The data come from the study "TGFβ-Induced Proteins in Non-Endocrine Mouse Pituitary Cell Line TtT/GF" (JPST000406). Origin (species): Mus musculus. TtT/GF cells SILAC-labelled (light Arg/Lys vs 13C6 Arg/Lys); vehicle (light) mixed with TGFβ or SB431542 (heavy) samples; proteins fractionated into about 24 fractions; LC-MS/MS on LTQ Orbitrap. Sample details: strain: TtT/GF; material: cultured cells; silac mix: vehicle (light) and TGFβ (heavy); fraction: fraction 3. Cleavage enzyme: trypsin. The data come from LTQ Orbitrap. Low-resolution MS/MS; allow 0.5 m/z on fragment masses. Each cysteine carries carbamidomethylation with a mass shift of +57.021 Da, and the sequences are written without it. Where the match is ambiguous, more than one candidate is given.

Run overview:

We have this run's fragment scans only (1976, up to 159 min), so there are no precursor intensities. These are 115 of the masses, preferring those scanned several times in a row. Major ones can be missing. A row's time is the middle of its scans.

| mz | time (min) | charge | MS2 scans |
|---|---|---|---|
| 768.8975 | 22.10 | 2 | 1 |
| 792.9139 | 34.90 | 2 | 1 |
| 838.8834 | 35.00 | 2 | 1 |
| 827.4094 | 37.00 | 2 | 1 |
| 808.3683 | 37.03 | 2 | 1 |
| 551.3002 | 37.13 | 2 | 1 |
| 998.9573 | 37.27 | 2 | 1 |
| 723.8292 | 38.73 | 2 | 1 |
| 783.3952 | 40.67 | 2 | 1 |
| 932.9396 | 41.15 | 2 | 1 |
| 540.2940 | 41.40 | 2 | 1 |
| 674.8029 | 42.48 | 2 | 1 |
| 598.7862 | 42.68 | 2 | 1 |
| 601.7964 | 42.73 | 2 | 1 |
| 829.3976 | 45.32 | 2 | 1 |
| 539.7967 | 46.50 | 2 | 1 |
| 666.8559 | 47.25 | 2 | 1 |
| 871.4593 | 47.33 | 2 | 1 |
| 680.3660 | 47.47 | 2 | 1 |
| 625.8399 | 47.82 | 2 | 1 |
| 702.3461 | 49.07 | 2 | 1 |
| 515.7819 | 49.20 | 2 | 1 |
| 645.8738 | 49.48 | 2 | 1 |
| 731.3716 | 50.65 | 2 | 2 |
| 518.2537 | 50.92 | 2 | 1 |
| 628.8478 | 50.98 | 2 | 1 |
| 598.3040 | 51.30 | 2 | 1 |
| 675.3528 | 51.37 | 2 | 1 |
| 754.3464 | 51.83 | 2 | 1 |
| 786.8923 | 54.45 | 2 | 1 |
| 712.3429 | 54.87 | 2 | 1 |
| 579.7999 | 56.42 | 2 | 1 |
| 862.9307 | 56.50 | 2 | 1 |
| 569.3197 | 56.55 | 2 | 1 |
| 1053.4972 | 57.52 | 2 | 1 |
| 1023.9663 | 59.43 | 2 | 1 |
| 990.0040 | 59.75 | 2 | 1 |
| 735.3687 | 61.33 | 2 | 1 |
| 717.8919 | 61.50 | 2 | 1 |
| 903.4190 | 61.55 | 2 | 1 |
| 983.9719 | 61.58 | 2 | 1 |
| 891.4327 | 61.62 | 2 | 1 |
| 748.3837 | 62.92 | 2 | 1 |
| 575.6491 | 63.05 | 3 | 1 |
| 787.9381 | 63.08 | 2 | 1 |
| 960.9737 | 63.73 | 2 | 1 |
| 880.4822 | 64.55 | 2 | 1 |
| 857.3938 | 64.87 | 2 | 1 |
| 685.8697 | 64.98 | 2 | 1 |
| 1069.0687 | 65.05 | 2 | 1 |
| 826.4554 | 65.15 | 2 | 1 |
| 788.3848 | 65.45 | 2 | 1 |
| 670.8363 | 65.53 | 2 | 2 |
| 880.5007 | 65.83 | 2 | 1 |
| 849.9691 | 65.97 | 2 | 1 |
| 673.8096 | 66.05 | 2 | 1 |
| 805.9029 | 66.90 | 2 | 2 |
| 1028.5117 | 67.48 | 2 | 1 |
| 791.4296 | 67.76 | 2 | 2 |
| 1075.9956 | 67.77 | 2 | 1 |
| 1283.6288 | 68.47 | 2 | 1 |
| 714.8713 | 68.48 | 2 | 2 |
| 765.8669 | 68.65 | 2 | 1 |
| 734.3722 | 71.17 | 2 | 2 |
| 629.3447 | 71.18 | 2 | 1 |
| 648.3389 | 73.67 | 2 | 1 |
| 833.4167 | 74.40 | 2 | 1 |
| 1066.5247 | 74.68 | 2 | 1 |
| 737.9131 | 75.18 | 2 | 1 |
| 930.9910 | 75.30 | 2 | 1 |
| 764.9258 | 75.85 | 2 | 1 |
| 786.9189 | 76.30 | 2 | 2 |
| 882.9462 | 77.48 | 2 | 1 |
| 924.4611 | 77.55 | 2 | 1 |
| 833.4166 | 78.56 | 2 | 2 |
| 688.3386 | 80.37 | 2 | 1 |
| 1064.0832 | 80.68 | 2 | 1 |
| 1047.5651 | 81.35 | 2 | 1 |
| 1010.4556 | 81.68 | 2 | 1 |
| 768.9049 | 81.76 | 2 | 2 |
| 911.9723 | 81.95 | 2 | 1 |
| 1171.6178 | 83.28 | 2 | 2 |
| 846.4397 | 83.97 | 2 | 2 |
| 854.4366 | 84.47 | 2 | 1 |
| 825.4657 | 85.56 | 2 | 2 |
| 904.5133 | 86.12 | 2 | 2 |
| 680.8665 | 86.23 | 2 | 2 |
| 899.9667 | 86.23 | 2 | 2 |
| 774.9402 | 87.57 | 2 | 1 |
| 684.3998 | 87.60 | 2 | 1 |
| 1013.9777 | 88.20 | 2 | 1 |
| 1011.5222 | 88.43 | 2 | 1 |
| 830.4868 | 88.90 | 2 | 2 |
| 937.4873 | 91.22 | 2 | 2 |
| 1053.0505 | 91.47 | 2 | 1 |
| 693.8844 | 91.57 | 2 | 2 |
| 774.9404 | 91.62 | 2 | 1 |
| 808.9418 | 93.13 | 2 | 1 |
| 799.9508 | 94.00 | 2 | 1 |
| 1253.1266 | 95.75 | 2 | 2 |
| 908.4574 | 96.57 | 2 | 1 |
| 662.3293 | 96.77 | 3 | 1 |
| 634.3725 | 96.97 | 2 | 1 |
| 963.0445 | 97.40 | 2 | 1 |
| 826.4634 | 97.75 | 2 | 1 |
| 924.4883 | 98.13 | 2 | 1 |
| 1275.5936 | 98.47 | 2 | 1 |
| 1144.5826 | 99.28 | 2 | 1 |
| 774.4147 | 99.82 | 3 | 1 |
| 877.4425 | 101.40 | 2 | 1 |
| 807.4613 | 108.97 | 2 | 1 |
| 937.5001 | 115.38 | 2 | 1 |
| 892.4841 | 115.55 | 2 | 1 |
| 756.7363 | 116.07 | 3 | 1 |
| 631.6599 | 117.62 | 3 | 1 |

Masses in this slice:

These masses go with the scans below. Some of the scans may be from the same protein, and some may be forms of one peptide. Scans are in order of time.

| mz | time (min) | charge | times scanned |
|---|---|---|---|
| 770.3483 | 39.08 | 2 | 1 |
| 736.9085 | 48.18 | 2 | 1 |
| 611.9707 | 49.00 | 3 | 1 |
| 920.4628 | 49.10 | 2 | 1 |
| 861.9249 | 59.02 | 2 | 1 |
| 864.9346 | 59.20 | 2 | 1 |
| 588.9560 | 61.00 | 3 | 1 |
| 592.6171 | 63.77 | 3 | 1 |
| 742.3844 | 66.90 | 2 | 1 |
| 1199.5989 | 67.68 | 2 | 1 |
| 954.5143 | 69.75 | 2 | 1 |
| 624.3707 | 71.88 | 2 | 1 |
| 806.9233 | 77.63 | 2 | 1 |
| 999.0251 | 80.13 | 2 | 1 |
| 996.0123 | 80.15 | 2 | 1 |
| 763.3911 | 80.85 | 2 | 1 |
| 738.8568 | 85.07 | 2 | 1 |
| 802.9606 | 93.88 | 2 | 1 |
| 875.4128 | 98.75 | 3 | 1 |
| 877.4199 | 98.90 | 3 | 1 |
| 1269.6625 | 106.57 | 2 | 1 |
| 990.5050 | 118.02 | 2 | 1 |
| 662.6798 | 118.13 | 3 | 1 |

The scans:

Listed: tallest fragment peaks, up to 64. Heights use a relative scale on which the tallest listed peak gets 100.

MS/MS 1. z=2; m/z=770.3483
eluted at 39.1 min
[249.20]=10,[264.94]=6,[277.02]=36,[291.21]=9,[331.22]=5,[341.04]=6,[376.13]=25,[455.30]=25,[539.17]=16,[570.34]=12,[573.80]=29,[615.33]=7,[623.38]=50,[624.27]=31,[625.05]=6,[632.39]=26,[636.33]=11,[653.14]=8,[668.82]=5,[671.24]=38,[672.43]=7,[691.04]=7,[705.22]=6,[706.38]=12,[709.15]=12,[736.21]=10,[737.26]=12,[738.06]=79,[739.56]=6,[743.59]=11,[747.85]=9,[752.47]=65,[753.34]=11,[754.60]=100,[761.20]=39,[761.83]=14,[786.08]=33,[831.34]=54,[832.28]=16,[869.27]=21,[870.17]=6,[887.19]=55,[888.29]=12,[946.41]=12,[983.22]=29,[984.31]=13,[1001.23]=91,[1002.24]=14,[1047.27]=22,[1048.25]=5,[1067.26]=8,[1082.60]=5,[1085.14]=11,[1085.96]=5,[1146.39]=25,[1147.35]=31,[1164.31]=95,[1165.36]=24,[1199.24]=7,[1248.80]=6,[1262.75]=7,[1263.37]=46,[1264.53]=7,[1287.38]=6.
Ions assigned:
341.04 y2 +CR(+6.02)
671.24 y5 +TDN
786.08 y6 +D
887.19 y7 +T
1001.23 y8 +N
1164.31 y9 +Y
1263.37 y10 +V
632.39 y10++
277.02 b2 +LY
376.13 b3 +V
539.17 b4 +Y
869.27 b7 +NTD
983.22 y8-H2O
1146.39 y9-H2O
1147.35 y9-NH3
573.80 y9-H2O++
636.33 b5-NH3
736.21 b6-H2O
737.26 b6-NH3
1067.26 b9-H2O
653.14 b5 or y5-H2O
761.20 parent-H2O++
672.43 y5 M+1
888.29 y7 M+1
984.31 y8-H2O M+1
1002.24 y8 M+1
1165.36 y9 M+1
1264.53 y10 M+1
Peptide: LYVYNTDTDNCR(+6.02) 99%

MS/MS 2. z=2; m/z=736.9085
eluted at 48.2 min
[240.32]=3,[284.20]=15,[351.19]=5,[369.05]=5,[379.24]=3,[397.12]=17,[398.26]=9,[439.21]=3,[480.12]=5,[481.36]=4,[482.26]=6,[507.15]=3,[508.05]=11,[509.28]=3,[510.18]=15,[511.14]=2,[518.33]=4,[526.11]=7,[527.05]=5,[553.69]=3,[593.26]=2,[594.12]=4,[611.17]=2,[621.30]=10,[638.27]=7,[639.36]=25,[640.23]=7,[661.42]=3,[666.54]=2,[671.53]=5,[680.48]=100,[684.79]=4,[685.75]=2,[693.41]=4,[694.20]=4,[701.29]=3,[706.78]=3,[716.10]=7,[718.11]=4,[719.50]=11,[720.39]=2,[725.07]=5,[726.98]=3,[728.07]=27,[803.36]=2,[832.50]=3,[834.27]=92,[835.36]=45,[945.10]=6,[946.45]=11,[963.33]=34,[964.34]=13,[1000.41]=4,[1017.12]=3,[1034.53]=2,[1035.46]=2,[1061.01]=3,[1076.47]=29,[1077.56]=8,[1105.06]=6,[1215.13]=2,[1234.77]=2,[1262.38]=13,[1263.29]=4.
Ions assigned:
439.21 y4
638.27 y6 +QA
834.27 y8 +PV
963.33 y9 +E
1076.47 y10 +L
1262.38 y12 +GE
680.48 y13++ +P
397.12 b4
639.36 b6 +LE
1034.53 b10
611.17 a6
510.18 y5 or b5
621.30 b6-H2O or y6-NH3
946.45 b9-NH3 or y9-NH3
728.07 parent-H2O++
640.23 b6 M+1
964.34 y9 M+1
1263.29 y12 M+1
Peptide: LPGELEPVQAAQSK(+6.02) 99%

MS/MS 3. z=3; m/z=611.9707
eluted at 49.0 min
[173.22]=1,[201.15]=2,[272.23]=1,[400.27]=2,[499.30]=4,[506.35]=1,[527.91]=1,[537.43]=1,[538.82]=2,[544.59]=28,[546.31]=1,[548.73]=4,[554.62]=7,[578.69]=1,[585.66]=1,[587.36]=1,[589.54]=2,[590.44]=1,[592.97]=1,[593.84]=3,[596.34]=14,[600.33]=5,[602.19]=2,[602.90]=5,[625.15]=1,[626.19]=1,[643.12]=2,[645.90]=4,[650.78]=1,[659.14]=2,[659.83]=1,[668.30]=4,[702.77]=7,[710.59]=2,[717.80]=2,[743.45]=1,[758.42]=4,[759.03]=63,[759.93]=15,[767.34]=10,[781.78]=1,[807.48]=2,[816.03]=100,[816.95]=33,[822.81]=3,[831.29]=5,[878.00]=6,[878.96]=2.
Ions assigned:
400.27 y3 +QPR
499.30 y4 +V
596.34 y10++
645.90 y11++ +V
702.77 y12++ +N
767.34 y13++ +E
831.29 y14++ +Q
668.30 b12++
717.80 b13++ +V
758.42 y13-H2O++
602.90 b11-H2O++
Peptide: GDQENVHPDVMLVQPR 99%

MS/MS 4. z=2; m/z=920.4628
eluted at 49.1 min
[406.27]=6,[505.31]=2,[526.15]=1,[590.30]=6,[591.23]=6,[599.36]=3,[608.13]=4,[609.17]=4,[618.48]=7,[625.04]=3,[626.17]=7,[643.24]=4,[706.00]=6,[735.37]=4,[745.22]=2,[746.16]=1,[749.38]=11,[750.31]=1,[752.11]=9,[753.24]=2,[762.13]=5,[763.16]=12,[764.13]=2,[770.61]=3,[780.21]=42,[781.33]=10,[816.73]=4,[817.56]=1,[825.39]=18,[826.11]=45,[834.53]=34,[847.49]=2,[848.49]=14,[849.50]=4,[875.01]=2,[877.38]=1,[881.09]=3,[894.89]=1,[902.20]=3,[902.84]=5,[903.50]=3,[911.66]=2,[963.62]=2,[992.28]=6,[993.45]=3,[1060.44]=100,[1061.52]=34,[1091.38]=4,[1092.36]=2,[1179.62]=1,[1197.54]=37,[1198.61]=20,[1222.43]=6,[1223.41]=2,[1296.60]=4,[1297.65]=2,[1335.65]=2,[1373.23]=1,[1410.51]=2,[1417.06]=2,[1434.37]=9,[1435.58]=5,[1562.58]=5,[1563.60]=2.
Relative to scan 3, this peptide measures about 6.02 Da heavier. Moved by the same mass, divided by the ion's charge: that scan's y3 to 406.27, y4 to 505.31, y10++ to 599.36, y12++ to 706.00, y14++ to 834.53.
Ions assigned:
406.27 y3 +QPR(+6.02)
505.31 y4 +V
749.38 y6 +ML
848.49 y7 +V
1060.44 y9 +PD
1197.54 y10 +H
599.36 y10++
1296.60 y11 +V
706.00 y12++ +N
834.53 y14++ +QE
643.24 b6
780.21 b7 +H
992.28 b9 +PD
1091.38 b10 +V
1222.43 b11 +M
1434.37 b13 +LV
1562.58 b14 +Q
825.39 y14-H2O++
625.04 b6-H2O
626.17 b6-NH3
762.13 b7-H2O
763.16 b7-NH3
752.11 a7
750.31 y6 M+1
764.13 b7-NH3 M+1
781.33 b7 M+1
849.50 y7 M+1
993.45 b9 M+1
1061.52 y9 M+1
1092.36 b10 M+1
1198.61 y10 M+1
1223.41 b11 M+1
1297.65 y11 M+1
1563.60 b14 M+1
Peptide: GDQENVHPDVMLVQPR(+6.02) 99%

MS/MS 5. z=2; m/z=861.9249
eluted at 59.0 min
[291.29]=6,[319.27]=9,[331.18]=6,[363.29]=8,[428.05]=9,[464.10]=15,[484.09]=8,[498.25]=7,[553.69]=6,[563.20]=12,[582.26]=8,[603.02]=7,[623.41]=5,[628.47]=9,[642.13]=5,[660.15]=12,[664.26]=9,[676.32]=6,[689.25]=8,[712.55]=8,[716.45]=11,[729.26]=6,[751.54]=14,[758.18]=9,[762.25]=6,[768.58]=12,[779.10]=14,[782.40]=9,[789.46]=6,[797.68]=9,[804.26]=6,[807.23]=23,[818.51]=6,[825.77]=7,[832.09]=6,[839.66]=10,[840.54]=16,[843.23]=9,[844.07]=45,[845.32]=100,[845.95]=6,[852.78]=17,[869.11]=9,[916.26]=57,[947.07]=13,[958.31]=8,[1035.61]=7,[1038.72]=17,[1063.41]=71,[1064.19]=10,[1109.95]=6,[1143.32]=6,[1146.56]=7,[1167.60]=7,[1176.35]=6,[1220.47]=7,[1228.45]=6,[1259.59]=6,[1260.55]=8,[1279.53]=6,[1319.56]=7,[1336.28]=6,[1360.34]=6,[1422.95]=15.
Ions assigned:
464.10 y4
563.20 y5 +V
845.32 y8 +PAN
916.26 y9 +A
1063.41 y10 +F
712.55 y13++ +SCI
660.15 b6
807.23 b7 +F
1259.59 b12
1319.56 y12-NH3
642.13 b6-H2O
958.31 b9-NH3
1143.32 b11-NH3
852.78 parent-H2O++
Peptide: LGESCIFAPANVTSEK 99%

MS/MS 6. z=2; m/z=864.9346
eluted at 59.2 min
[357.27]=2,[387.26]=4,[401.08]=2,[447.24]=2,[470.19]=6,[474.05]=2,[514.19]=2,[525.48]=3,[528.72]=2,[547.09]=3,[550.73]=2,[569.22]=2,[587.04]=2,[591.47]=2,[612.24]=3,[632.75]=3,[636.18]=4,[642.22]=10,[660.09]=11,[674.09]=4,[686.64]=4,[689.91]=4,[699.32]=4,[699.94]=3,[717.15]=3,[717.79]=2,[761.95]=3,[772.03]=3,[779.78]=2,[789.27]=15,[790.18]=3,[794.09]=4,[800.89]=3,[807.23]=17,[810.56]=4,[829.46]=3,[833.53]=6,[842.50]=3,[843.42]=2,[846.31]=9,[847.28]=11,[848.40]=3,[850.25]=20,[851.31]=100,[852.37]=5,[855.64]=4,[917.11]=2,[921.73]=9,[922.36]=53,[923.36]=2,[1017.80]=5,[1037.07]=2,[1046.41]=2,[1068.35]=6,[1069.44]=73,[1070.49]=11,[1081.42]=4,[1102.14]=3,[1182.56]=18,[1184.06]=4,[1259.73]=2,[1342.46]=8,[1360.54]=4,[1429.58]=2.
Relative to scan 5, this peptide measures about 6.02 Da heavier. Shared peaks include that scan's b6 and b7. Shifted by that mass: that scan's y4 to 470.19, y5 to 569.22, y8 to 851.31, y9 to 922.36, y10 to 1069.44.
Ions assigned:
470.19 y4
569.22 y5 +V
851.31 y8 +PAN
922.36 y9 +A
1069.44 y10 +F
1182.56 y11 +I
1342.46 y12 +C
779.78 y14++ +ES
547.09 b5
660.09 b6 +I
807.23 b7 +F
1046.41 b10 +APA
1360.54 b13 +NVT
642.22 b6-H2O
789.27 b7-H2O
850.25 a8
852.37 y8 M+1
923.36 y9 M+1
1070.49 y10 M+1
Peptide: LGESCIFAPANVTSEK(+6.02) 99%

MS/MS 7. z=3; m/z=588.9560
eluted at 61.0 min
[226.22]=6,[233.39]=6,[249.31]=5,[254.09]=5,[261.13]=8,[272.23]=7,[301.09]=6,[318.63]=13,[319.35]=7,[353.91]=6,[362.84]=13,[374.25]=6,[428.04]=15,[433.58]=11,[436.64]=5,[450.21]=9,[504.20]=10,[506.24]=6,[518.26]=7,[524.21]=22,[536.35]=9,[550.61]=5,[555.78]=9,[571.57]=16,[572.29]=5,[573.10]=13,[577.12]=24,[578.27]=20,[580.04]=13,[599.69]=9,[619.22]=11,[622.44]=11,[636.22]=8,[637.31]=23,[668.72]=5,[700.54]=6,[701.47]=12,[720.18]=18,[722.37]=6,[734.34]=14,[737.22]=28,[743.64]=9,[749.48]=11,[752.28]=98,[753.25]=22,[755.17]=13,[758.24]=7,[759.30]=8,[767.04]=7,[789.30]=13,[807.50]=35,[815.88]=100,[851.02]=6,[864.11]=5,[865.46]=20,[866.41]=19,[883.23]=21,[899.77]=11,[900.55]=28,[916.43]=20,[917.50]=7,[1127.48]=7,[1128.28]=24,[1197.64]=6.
Ions assigned:
524.21 y4
637.31 y5 +L
319.35 y5++
752.28 y6 +D
865.46 y7 +L
433.58 y7++
636.22 y10++ +ENY
758.24 y12++ +DE
815.88 y13++ +D
737.22 b6
1128.28 b9 +YLD
619.22 y5-H2O
734.34 y6-H2O
749.48 y12-H2O++
720.18 b6-NH3
883.23 b7-NH3
555.78 b9-H2O++
753.25 y6 M+1
Peptide: K(+6.02)DDEENYLDLFSHK(+6.02) 99%

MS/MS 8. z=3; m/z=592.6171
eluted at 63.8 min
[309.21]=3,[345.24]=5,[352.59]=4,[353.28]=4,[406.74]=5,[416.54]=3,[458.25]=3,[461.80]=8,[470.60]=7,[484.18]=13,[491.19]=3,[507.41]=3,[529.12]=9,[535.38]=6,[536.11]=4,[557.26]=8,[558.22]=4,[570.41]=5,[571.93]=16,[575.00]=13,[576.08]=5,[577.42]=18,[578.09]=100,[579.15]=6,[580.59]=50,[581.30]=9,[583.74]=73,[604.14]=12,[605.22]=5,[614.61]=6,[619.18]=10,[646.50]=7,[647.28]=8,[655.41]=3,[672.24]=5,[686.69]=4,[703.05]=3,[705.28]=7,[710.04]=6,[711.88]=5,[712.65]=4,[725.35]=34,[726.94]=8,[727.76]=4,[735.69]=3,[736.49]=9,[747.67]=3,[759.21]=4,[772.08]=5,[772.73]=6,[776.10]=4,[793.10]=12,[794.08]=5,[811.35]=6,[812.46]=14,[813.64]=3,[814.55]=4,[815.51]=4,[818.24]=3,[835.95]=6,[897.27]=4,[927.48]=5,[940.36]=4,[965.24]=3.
Ions assigned:
484.18 y4
725.35 y6 +QL
406.74 y7++ +S
940.36 y8 +Q
604.14 b5
705.28 b6 +T
581.30 b10-H2O++
812.46 y7 or b14++
605.22 b5 M+1
Peptide: LTEMETMQSQLMAEK(+6.02) 99%

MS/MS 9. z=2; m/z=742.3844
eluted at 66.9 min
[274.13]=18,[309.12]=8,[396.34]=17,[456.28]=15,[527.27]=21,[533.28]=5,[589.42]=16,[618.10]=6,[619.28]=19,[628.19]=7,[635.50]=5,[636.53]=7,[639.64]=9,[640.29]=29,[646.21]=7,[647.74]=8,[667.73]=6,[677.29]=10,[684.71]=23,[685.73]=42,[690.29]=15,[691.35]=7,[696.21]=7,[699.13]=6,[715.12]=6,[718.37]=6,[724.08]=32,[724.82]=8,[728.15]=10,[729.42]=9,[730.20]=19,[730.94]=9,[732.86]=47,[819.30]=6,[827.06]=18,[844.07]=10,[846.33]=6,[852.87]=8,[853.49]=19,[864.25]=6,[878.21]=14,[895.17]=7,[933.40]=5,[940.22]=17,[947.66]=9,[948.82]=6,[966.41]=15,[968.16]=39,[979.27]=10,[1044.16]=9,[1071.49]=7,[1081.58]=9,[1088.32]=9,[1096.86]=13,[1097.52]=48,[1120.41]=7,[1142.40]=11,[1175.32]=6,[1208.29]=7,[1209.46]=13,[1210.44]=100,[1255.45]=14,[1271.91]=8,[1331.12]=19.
Ions assigned:
309.12 y3 +GVK(+6.02)
396.34 y4 +S
527.27 y5 +M
640.29 y6 +L
853.49 y8 +NV
1097.52 y10 +ED
1210.44 y11 +L
685.73 y12++ +C
274.13 b2 +IC
1071.49 b9-NH3
Peptide: ICLEDNVLMSGVK(+6.02) 99%

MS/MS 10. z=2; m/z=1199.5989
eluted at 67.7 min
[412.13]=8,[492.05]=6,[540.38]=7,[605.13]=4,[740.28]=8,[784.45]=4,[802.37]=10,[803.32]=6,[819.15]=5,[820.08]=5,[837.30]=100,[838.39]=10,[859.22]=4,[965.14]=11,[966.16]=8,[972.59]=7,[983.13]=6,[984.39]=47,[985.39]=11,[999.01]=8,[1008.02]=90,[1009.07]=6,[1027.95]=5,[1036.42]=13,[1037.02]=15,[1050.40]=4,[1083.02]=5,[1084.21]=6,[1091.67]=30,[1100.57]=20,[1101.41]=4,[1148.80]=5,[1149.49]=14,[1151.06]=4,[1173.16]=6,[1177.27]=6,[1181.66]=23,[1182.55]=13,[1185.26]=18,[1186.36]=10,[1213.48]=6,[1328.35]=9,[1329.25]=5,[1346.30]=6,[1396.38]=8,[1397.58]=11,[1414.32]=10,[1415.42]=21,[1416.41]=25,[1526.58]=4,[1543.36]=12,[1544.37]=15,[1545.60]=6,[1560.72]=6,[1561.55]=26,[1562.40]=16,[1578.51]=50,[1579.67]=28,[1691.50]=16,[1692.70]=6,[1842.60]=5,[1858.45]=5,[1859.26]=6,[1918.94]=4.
Ions assigned:
412.13 y4
740.28 y7 +SLQ
837.30 y8 +P
984.39 y9 +F
1213.48 y11 +TQ
1328.35 y12 +D
1415.42 y13 +S
1578.51 y14 +Y
1691.50 y15 +I
1008.02 y18++ +PPE
1036.42 y19++ +G
1100.57 y20++ +Q
1148.80 y21++ +P
983.13 b9
1185.26 b11 +SD
1414.32 b13 +TQ
1561.55 b14 +F
1858.45 b17 +PSL
819.15 y8-H2O
802.37 b8-H2O
965.14 b9-H2O
1396.38 b13-H2O
1543.36 b14-H2O
1544.37 b14-NH3
1397.58 y13-H2O or b13-NH3
838.39 y8 M+1
985.39 y9 M+1
1186.36 b11 M+1
1329.25 y12 M+1
1562.40 b14 M+1
1579.67 y14 M+1
1692.70 y15 M+1
1859.26 b17 M+1
Peptide: TPQGPPEIYSDTQFPSLQSTAK(+6.02) 99%

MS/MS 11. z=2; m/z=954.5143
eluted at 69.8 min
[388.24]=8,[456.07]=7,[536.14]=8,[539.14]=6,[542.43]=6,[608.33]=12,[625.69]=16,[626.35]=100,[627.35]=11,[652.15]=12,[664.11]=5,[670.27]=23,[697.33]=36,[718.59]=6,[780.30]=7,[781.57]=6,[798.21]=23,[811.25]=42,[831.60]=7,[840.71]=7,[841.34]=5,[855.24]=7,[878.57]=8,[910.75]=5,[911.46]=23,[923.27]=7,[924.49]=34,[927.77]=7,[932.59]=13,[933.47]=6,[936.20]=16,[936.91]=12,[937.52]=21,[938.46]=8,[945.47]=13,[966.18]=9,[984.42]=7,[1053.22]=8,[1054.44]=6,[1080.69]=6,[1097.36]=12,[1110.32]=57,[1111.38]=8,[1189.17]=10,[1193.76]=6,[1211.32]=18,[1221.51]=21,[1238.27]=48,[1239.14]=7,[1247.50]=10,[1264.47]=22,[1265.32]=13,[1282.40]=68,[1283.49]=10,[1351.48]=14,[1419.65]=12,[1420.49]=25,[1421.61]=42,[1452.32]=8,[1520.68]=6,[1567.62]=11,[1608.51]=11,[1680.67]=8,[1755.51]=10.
Ions assigned:
626.35 y5
697.33 y6 +A
811.25 y7 +N
924.49 y8 +L
1053.22 y9 +E
1110.32 y10 +G
1238.27 y11 +Q
1351.48 y12 +I
1567.62 y14 +DT
1680.67 y15 +L
840.71 y15++
456.07 b4
670.27 b6 +TI
798.21 b7 +Q
855.24 b8 +G
984.42 b9 +E
1097.36 b10 +L
1211.32 b11 +N
1282.40 b12 +A
1608.51 b15 +PTQ
1755.51 b16 +F
1221.51 y11-NH3
539.14 b5-H2O
652.15 b6-H2O
780.30 b7-H2O
966.18 b9-H2O
1264.47 b12-H2O
945.47 parent-H2O++
627.35 y5 M+1
1111.38 y10 M+1
1239.14 y11 M+1
1265.32 b12-H2O M+1
1283.49 b12 M+1
Peptide: VQLDTIQGELNAPTQFK(+6.02) 99%

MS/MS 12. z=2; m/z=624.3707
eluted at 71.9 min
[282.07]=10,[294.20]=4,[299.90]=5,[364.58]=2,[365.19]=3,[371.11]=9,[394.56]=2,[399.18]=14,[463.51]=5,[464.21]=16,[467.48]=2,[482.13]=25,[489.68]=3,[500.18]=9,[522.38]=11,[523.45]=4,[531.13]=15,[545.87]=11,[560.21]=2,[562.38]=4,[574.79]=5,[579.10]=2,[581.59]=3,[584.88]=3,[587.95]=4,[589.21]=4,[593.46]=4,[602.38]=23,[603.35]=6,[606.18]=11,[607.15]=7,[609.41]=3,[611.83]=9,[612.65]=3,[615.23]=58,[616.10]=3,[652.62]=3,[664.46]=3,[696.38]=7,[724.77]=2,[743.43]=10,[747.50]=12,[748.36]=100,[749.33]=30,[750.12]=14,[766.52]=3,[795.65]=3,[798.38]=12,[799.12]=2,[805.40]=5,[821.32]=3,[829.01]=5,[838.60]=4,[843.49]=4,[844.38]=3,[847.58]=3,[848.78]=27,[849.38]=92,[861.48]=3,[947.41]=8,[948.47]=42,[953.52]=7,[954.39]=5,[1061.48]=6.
Ions assigned:
294.20 y2 +LR(+6.02)
748.36 y6
849.38 y7 +T
948.47 y8 +V
1061.48 y9 +I
531.13 y9++
574.79 y10++ +S
399.18 b4
500.18 b5 +T
282.07 b3-H2O
371.11 a4
522.38 y4 or y9-H2O++
615.23 parent-H2O++
749.33 y6 M+1
Peptide: VSIVTPEDILR(+6.02) 99%

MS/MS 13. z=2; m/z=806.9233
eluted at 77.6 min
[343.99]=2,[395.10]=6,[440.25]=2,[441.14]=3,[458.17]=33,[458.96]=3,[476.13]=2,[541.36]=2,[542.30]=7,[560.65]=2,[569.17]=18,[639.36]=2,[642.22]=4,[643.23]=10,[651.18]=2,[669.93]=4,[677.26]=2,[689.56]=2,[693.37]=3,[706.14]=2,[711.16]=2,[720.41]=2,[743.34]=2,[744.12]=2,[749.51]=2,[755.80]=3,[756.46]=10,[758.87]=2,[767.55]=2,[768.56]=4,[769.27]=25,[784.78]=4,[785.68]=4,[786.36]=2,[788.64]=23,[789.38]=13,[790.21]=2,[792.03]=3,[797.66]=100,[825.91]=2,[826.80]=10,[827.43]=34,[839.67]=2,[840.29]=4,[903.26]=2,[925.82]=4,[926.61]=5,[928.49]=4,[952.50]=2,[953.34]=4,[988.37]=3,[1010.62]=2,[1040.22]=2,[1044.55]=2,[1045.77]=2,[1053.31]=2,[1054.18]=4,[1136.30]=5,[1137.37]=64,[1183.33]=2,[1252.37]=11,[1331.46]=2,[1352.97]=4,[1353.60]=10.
Ions assigned:
395.10 y3 +LEK(+6.02)
542.30 y4 +F
643.23 y5 +T
756.46 y6 +L
827.43 y7 +A
926.61 y8 +V
1137.37 y10 +PN
569.17 y10++
1252.37 y11 +D
1353.60 y12 +T
476.13 b4
786.36 b7 +PNV
1331.46 b12
458.17 b4-H2O
669.93 b6-NH3
769.27 b7-NH3
840.29 b8-NH3
953.34 b9-NH3
797.66 parent-H2O++
Peptide: QMTDPNVALTFLEK(+6.02) 99%

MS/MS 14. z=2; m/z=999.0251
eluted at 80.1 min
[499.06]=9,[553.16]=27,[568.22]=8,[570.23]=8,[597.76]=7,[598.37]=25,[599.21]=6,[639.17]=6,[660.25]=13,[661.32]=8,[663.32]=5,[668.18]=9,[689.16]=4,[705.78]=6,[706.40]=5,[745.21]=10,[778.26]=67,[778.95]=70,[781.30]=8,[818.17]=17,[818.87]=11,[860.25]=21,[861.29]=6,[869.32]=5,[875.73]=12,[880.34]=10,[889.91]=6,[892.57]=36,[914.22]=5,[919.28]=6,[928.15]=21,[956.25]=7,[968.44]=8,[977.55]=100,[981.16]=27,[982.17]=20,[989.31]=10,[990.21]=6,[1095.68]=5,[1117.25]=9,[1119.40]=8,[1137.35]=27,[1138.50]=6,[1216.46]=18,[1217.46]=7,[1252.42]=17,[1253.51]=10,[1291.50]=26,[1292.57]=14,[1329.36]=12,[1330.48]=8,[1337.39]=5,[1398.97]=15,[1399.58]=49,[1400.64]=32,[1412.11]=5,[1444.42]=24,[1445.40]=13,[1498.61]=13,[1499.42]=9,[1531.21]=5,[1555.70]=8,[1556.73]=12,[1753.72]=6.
Ions assigned:
553.16 y5
668.18 y6 +D
781.30 y7 +I
880.34 y8 +V
1137.35 y10 +EQ
1252.42 y11 +D
1399.58 y12 +F
1498.61 y13 +V
818.17 y14++ +H
875.73 y15++ +D
499.06 b4
745.21 b6 +VF
860.25 b7 +D
989.31 b8 +E
1117.25 b9 +Q
1216.46 b10 +V
1329.36 b11 +I
1444.42 b12 +D
1119.40 y10-H2O
570.23 a5
861.29 b7 M+1
990.21 b8 M+1
1138.50 y10 M+1
1217.46 b10 M+1
1253.51 y11 M+1
1330.48 b11 M+1
1400.64 y12 M+1
1445.40 b12 M+1
1499.42 y13 M+1
Peptide: FVDHVFDEQVIDSLTVK(+6.02) 99%

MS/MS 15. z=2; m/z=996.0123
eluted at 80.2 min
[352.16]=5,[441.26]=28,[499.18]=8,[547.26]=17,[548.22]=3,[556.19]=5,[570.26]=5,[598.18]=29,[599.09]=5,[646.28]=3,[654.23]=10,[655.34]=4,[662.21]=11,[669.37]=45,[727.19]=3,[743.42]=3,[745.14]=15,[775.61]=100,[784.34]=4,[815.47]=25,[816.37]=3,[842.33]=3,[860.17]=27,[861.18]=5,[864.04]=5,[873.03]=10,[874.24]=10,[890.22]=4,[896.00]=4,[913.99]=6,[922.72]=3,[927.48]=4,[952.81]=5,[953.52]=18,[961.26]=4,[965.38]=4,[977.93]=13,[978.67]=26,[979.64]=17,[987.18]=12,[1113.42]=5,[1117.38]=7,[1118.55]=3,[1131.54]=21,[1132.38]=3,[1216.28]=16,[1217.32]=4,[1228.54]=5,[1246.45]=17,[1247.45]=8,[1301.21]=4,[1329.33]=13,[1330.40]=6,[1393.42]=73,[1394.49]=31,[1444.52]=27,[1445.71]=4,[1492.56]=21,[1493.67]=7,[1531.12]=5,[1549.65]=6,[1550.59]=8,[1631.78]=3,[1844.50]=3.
Compared with scan 14, this peptide measures about 6.03 Da lighter. Recurring here: scan 14's b4, b6, b7, b9, b10, b11 and b12. Moved by the same mass: that scan's y5 to 547.26, y6 to 662.21, y7 to 775.61, y8 to 874.24, y10 to 1131.54.
Ions assigned:
547.26 y5
662.21 y6 +D
775.61 y7 +I
874.24 y8 +V
1131.54 y10 +EQ
1246.45 y11 +D
1393.42 y12 +F
1492.56 y13 +V
815.47 y14++ +H
873.03 y15++ +D
499.18 b4
598.18 b5 +V
745.14 b6 +F
860.17 b7 +D
1117.38 b9 +EQ
1216.28 b10 +V
1329.33 b11 +I
1444.52 b12 +D
1113.42 y10-H2O
1228.54 y11-H2O
727.19 b6-H2O
842.33 b7-H2O
570.26 a5
961.26 a8
548.22 y5 M+1
599.09 b5 M+1
861.18 b7 M+1
1118.55 b9 M+1
1132.38 y10 M+1
1217.32 b10 M+1
1247.45 y11 M+1
1330.40 b11 M+1
1394.49 y12 M+1
1445.71 b12 M+1
1493.67 y13 M+1
Peptide: FVDHVFDEQVIDSLTVK 99%

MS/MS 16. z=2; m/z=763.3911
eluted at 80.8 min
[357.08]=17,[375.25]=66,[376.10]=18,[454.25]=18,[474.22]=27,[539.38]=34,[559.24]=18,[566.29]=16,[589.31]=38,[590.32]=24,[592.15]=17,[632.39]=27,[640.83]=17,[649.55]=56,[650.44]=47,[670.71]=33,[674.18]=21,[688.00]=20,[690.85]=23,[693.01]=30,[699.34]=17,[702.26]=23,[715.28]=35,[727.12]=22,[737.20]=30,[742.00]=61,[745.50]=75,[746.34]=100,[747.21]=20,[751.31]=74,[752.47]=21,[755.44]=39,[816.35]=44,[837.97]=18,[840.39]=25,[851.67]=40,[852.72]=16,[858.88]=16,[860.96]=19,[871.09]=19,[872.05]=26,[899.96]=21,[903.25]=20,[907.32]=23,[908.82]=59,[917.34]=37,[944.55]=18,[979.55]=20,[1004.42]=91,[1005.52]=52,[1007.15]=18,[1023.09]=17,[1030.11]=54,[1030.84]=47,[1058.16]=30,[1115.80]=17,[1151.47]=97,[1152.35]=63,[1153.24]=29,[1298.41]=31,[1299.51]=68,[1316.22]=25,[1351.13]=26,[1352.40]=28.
Ions assigned: nothing assigned
Peptide: none found

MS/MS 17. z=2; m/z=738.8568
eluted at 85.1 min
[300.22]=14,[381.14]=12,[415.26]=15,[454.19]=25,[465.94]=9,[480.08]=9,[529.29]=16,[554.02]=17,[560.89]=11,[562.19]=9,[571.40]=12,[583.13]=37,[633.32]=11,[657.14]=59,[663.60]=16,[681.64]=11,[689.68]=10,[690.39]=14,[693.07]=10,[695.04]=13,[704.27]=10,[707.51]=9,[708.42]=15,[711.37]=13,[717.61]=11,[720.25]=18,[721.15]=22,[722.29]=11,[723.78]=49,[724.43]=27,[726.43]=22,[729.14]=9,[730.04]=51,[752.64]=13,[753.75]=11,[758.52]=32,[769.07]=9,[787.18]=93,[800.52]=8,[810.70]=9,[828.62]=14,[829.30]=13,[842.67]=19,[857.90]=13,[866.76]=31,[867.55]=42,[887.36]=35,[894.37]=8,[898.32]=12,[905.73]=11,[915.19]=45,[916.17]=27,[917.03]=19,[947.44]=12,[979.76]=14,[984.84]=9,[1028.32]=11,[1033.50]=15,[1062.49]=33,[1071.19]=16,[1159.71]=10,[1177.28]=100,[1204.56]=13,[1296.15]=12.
Ions assigned:
454.19 y3 +CIR(+6.02)
583.13 y4 +E
787.18 y6 +GF
915.19 y7 +Q
1062.49 y8 +F
1177.28 y9 +D
300.22 b2 +LW
415.26 b3 +D
562.19 b4 +F
894.37 b7 +QGF
729.14 b6-H2O
916.17 y7 M+1
Peptide: LWDFQGFECIR(+6.02) 99%

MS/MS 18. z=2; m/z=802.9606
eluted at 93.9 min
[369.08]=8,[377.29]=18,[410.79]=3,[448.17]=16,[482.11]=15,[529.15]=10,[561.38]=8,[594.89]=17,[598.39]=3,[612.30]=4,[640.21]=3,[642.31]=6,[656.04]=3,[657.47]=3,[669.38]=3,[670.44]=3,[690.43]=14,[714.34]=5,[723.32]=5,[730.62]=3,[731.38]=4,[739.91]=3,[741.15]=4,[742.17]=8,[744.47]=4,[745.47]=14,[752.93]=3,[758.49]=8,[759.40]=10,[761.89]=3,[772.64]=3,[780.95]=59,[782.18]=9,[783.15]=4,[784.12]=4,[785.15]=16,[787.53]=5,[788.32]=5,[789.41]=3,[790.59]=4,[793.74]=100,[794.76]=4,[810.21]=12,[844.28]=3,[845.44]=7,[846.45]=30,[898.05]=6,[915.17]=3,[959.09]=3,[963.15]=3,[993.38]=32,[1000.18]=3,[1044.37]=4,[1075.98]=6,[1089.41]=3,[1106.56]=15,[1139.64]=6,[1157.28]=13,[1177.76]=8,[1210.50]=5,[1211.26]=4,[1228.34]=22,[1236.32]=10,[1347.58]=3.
Ions assigned:
377.29 y3 +PVR(+6.02)
448.17 y4 +A
561.38 y5 +L
690.43 y6 +E
846.45 y8 +GV
993.38 y9 +F
1106.56 y10 +L
1177.76 y11 +A
612.30 b6
759.40 b7 +F
1044.37 b10 +GVE
482.11 b5-NH3
1139.64 b11-H2O
1210.50 b12-H2O
731.38 a7
793.74 parent-H2O++
Peptide: QEGLALFGVELAPVR(+6.02) 99%

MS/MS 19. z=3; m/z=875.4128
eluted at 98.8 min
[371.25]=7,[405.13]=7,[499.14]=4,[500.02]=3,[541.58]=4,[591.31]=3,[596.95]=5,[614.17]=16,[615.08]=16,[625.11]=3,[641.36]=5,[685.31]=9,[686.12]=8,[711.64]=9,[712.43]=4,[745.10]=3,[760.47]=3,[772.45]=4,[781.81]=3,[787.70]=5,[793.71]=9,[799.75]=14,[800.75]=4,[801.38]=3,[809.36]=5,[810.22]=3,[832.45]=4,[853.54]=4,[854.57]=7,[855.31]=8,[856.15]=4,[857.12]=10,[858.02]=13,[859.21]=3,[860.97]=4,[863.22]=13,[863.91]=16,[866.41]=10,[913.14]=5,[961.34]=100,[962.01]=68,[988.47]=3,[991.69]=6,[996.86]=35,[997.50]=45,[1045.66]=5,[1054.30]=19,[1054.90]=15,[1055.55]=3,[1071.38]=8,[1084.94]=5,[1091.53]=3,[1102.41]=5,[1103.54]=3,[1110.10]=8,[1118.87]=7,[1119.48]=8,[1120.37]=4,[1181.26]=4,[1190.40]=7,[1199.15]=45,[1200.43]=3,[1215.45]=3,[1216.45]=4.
Ions assigned:
641.36 y5
772.45 y6 +M
1071.38 y9 +GEL
855.31 y15++
913.14 y16++ +D
961.34 y17++ +P
997.50 y18++ +A
1054.90 y19++ +D
1119.48 y20++ +E
1199.15 y21++ +C
799.75 y21+++
1110.10 y20-H2O++
614.17 b5-H2O
615.08 b5-NH3
685.31 b6-H2O
Peptide: QVCEDAPDNAVQLLGELMNQSHR 90%

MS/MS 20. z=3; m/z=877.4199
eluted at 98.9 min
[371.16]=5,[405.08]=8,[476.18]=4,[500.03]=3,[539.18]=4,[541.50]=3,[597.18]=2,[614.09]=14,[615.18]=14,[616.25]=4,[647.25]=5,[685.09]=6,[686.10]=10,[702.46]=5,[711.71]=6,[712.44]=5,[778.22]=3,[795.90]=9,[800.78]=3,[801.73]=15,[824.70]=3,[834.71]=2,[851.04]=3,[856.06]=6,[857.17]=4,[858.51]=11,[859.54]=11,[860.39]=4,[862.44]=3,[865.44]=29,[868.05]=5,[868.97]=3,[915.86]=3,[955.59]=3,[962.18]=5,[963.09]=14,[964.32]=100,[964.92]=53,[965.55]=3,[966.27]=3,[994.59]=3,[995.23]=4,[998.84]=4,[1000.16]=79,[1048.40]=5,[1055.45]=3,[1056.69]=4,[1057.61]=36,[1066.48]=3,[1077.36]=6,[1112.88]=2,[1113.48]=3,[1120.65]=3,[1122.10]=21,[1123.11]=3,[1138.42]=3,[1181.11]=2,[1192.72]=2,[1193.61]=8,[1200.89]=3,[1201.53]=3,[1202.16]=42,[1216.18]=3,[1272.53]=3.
Relative to scan 19, the neutral mass is about 6.02 Da heavier. Moved by the same mass, divided by the ion's charge: scan 19's y5 to 647.25, y15++ to 858.51, y17++ to 964.32, y18++ to 1000.16, y19++ to 1057.61.
Ions assigned:
405.08 y3 +SHR(+6.02)
647.25 y5 +NQ
858.51 y15++
964.32 y17++ +PD
1000.16 y18++ +A
1057.61 y19++ +D
1122.10 y20++ +E
1202.16 y21++ +C
795.90 y21-H2O+++
371.16 b3-NH3
614.09 b5-H2O
686.10 b6-NH3
801.73 y14++ or y21+++
Peptide: QVCEDAPDNAVQLLGELMNQSHR(+6.02) 99%

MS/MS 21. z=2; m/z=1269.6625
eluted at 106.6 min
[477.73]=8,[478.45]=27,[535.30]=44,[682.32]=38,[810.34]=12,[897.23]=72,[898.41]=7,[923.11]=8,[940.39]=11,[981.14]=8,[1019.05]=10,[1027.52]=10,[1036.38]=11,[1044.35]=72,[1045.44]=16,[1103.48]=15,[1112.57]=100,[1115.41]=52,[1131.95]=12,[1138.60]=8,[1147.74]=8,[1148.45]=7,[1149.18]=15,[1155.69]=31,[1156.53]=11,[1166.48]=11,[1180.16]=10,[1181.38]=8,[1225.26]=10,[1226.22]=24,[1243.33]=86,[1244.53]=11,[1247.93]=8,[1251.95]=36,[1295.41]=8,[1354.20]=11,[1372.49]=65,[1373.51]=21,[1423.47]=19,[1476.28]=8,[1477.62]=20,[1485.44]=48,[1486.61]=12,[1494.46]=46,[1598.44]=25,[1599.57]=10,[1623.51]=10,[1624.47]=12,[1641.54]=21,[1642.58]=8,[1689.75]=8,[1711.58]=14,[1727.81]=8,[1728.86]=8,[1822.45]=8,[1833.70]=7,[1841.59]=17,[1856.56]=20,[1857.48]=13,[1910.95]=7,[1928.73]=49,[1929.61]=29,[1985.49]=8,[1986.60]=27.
Ions assigned:
535.30 y5
682.32 y6 +F
810.34 y7 +Q
897.23 y8 +S
1044.35 y9 +F
1115.41 y10 +A
1243.33 y11 +Q
1372.49 y12 +E
1485.44 y13 +L
1598.44 y14 +L
1727.81 y15 +E
1841.59 y16 +N
1928.73 y17 +S
1112.57 y20++ +PVV
1155.69 y21++ +S
940.39 b9
1166.48 b11 +LL
1295.41 b12 +E
1423.47 b13 +Q
1494.46 b14 +A
1641.54 b15 +F
1856.56 b17 +SQ
1910.95 y17-H2O
1103.48 y20-H2O++
923.11 b9-NH3
1036.38 b10-NH3
1148.45 b11-H2O
1476.28 b14-H2O
1477.62 b14-NH3
1623.51 b15-H2O
1624.47 b15-NH3
1711.58 b16-NH3
1986.60 b18-NH3
1138.60 a11
898.41 y8 M+1
1045.44 y9 M+1
1244.53 y11 M+1
1373.51 y12 M+1
1486.61 y13 M+1
1599.57 y14 M+1
1642.58 b15 M+1
1728.86 y15 M+1
1857.48 b17 M+1
1929.61 y17 M+1
Peptide: NLSPVVSNELLEQAFSQFGPVEK(+6.02) 99%

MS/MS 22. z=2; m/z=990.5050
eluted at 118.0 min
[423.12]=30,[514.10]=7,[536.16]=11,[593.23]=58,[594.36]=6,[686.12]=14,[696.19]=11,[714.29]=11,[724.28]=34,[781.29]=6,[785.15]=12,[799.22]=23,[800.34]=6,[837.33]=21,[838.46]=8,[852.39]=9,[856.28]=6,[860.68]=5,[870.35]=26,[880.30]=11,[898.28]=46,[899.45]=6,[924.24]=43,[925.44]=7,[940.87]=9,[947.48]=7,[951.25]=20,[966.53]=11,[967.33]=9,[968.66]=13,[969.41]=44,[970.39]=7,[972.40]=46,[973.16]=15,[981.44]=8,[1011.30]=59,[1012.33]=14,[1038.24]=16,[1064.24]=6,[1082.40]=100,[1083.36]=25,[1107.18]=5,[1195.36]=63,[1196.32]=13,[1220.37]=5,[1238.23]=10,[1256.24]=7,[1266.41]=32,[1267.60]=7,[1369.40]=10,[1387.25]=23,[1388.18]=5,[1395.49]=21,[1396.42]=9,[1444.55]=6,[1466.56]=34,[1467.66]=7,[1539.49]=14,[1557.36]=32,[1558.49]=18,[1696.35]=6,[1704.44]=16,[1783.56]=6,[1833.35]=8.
Ions assigned:
423.12 y3 +FEK
536.16 y4 +L
593.23 y5 +G
724.28 y6 +M
837.33 y7 +L
924.24 y8 +S
1011.30 y9 +S
1082.40 y10 +A
1195.36 y11 +L
1266.41 y12 +A
1395.49 y13 +E
1466.56 y14 +A
1783.56 y17 +STE
940.87 y18++ +P
514.10 b5
714.29 b7 +AE
785.15 b8 +A
898.28 b9 +L
969.41 b10 +A
1256.24 b13 +SSL
1387.25 b14 +M
1444.55 b15 +G
1557.36 b16 +L
1704.44 b17 +F
1064.24 y10-H2O
696.19 b7-H2O
880.30 b9-H2O
951.25 b10-H2O
1038.24 b11-H2O
1238.23 b13-H2O
1369.40 b14-H2O
1539.49 b16-H2O
686.12 a7
870.35 a9
981.44 parent-H2O++
594.36 y5 M+1
838.46 y7 M+1
899.45 b9 M+1
925.44 y8 M+1
970.39 b10 M+1
1012.33 y9 M+1
1083.36 y10 M+1
1196.32 y11 M+1
1267.60 y12 M+1
1388.18 b14 M+1
1396.42 y13 M+1
1467.66 y14 M+1
1558.49 b16 M+1
Peptide: VPSTEAEALASSLMGLFEK 99%

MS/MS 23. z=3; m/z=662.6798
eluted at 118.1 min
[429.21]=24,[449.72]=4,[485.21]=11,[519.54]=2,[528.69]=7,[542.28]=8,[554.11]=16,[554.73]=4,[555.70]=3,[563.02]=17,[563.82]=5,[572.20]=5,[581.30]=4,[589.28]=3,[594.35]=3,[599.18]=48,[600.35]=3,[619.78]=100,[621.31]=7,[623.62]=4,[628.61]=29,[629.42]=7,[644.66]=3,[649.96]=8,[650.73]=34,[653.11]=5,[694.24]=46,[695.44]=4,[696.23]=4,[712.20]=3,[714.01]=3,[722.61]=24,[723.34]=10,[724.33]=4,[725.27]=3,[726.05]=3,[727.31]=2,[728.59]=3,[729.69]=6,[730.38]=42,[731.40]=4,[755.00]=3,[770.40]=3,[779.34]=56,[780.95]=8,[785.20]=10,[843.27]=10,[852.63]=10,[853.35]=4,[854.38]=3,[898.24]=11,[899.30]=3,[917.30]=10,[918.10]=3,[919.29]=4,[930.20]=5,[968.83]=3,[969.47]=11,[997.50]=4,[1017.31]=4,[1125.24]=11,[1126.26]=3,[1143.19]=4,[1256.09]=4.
Relative to scan 22, the neutral mass is about 6.02 Da heavier. Shared peaks include that scan's b8, b9 and b10. Shifted by that mass: that scan's y3 to 429.21, y4 to 542.28, y5 to 599.18, y6 to 730.38, y7 to 843.27.
Ions assigned:
429.21 y3 +FEK(+6.02)
542.28 y4 +L
599.18 y5 +G
730.38 y6 +M
843.27 y7 +L
1017.31 y9 +SS
785.20 b8
898.24 b9 +L
449.72 b9++
969.47 b10 +A
485.21 b10++
528.69 b11++ +S
572.20 b12++ +S
694.24 b14++ +LM
722.61 b15++ +G
779.34 b16++ +L
917.30 b18++ +FE
581.30 y5-H2O
619.78 b13-H2O++
600.35 y5 M+1
731.40 y6 M+1
899.30 b9 M+1
Peptide: VPSTEAEALASSLMGLFEK(+6.02) 99%

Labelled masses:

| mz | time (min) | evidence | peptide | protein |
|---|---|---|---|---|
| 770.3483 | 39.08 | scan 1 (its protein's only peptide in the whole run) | LYVYNTDTDNCR(+6.02) | Gorasp2 (rests on one peptide) |
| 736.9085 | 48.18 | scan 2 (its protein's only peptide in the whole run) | LPGELEPVQAAQSK(+6.02) | Eif3g (rests on one peptide) |
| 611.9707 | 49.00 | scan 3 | GDQENVHPDVMLVQPR | Kpnb1 |
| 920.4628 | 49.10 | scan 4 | GDQENVHPDVMLVQPR(+6.02) | Kpnb1 |
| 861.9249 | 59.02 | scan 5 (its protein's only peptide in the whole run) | LGESCIFAPANVTSEK | Hsd17b10 (rests on one peptide) |
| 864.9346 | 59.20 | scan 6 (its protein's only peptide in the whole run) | LGESCIFAPANVTSEK(+6.02) | Hsd17b10 (rests on one peptide) |
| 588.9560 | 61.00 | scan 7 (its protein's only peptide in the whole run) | K(+6.02)DDEENYLDLFSHK(+6.02) | Khdrbs1 (rests on one peptide) |
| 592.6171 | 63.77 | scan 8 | LTEMETMQSQLMAEK(+6.02) | Myh9 |
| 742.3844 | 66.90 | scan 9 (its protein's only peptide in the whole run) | ICLEDNVLMSGVK(+6.02) | Fam3c (rests on one peptide) |
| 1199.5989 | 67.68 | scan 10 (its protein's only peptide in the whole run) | TPQGPPEIYSDTQFPSLQSTAK(+6.02) | Cdv3 (rests on one peptide) |
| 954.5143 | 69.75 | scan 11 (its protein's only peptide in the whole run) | VQLDTIQGELNAPTQFK(+6.02) | Nup54 (rests on one peptide) |
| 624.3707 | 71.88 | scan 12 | VSIVTPEDILR(+6.02) | Usp14 |
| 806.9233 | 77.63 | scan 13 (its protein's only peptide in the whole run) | QMTDPNVALTFLEK(+6.02) | Psmd13 (rests on one peptide) |
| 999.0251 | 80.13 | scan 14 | FVDHVFDEQVIDSLTVK(+6.02) | Rpn1 |
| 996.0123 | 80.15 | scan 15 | FVDHVFDEQVIDSLTVK | Rpn1 |
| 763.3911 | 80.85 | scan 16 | no label | - |
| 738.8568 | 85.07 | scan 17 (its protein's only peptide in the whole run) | LWDFQGFECIR(+6.02) | Pafah1b1 (rests on one peptide) |
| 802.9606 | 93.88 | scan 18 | QEGLALFGVELAPVR(+6.02) | Pbxip1 |
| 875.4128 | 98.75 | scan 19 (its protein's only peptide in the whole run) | QVCEDAPDNAVQLLGELMNQSHR | Galk2 (rests on one peptide) |
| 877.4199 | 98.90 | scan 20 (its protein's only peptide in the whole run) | QVCEDAPDNAVQLLGELMNQSHR(+6.02) | Galk2 (rests on one peptide) |
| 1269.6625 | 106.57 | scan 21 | NLSPVVSNELLEQAFSQFGPVEK(+6.02) | Pspc1 |
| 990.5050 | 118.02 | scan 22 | VPSTEAEALASSLMGLFEK | Gdi2 |
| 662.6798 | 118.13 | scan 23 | VPSTEAEALASSLMGLFEK(+6.02) | Gdi2 |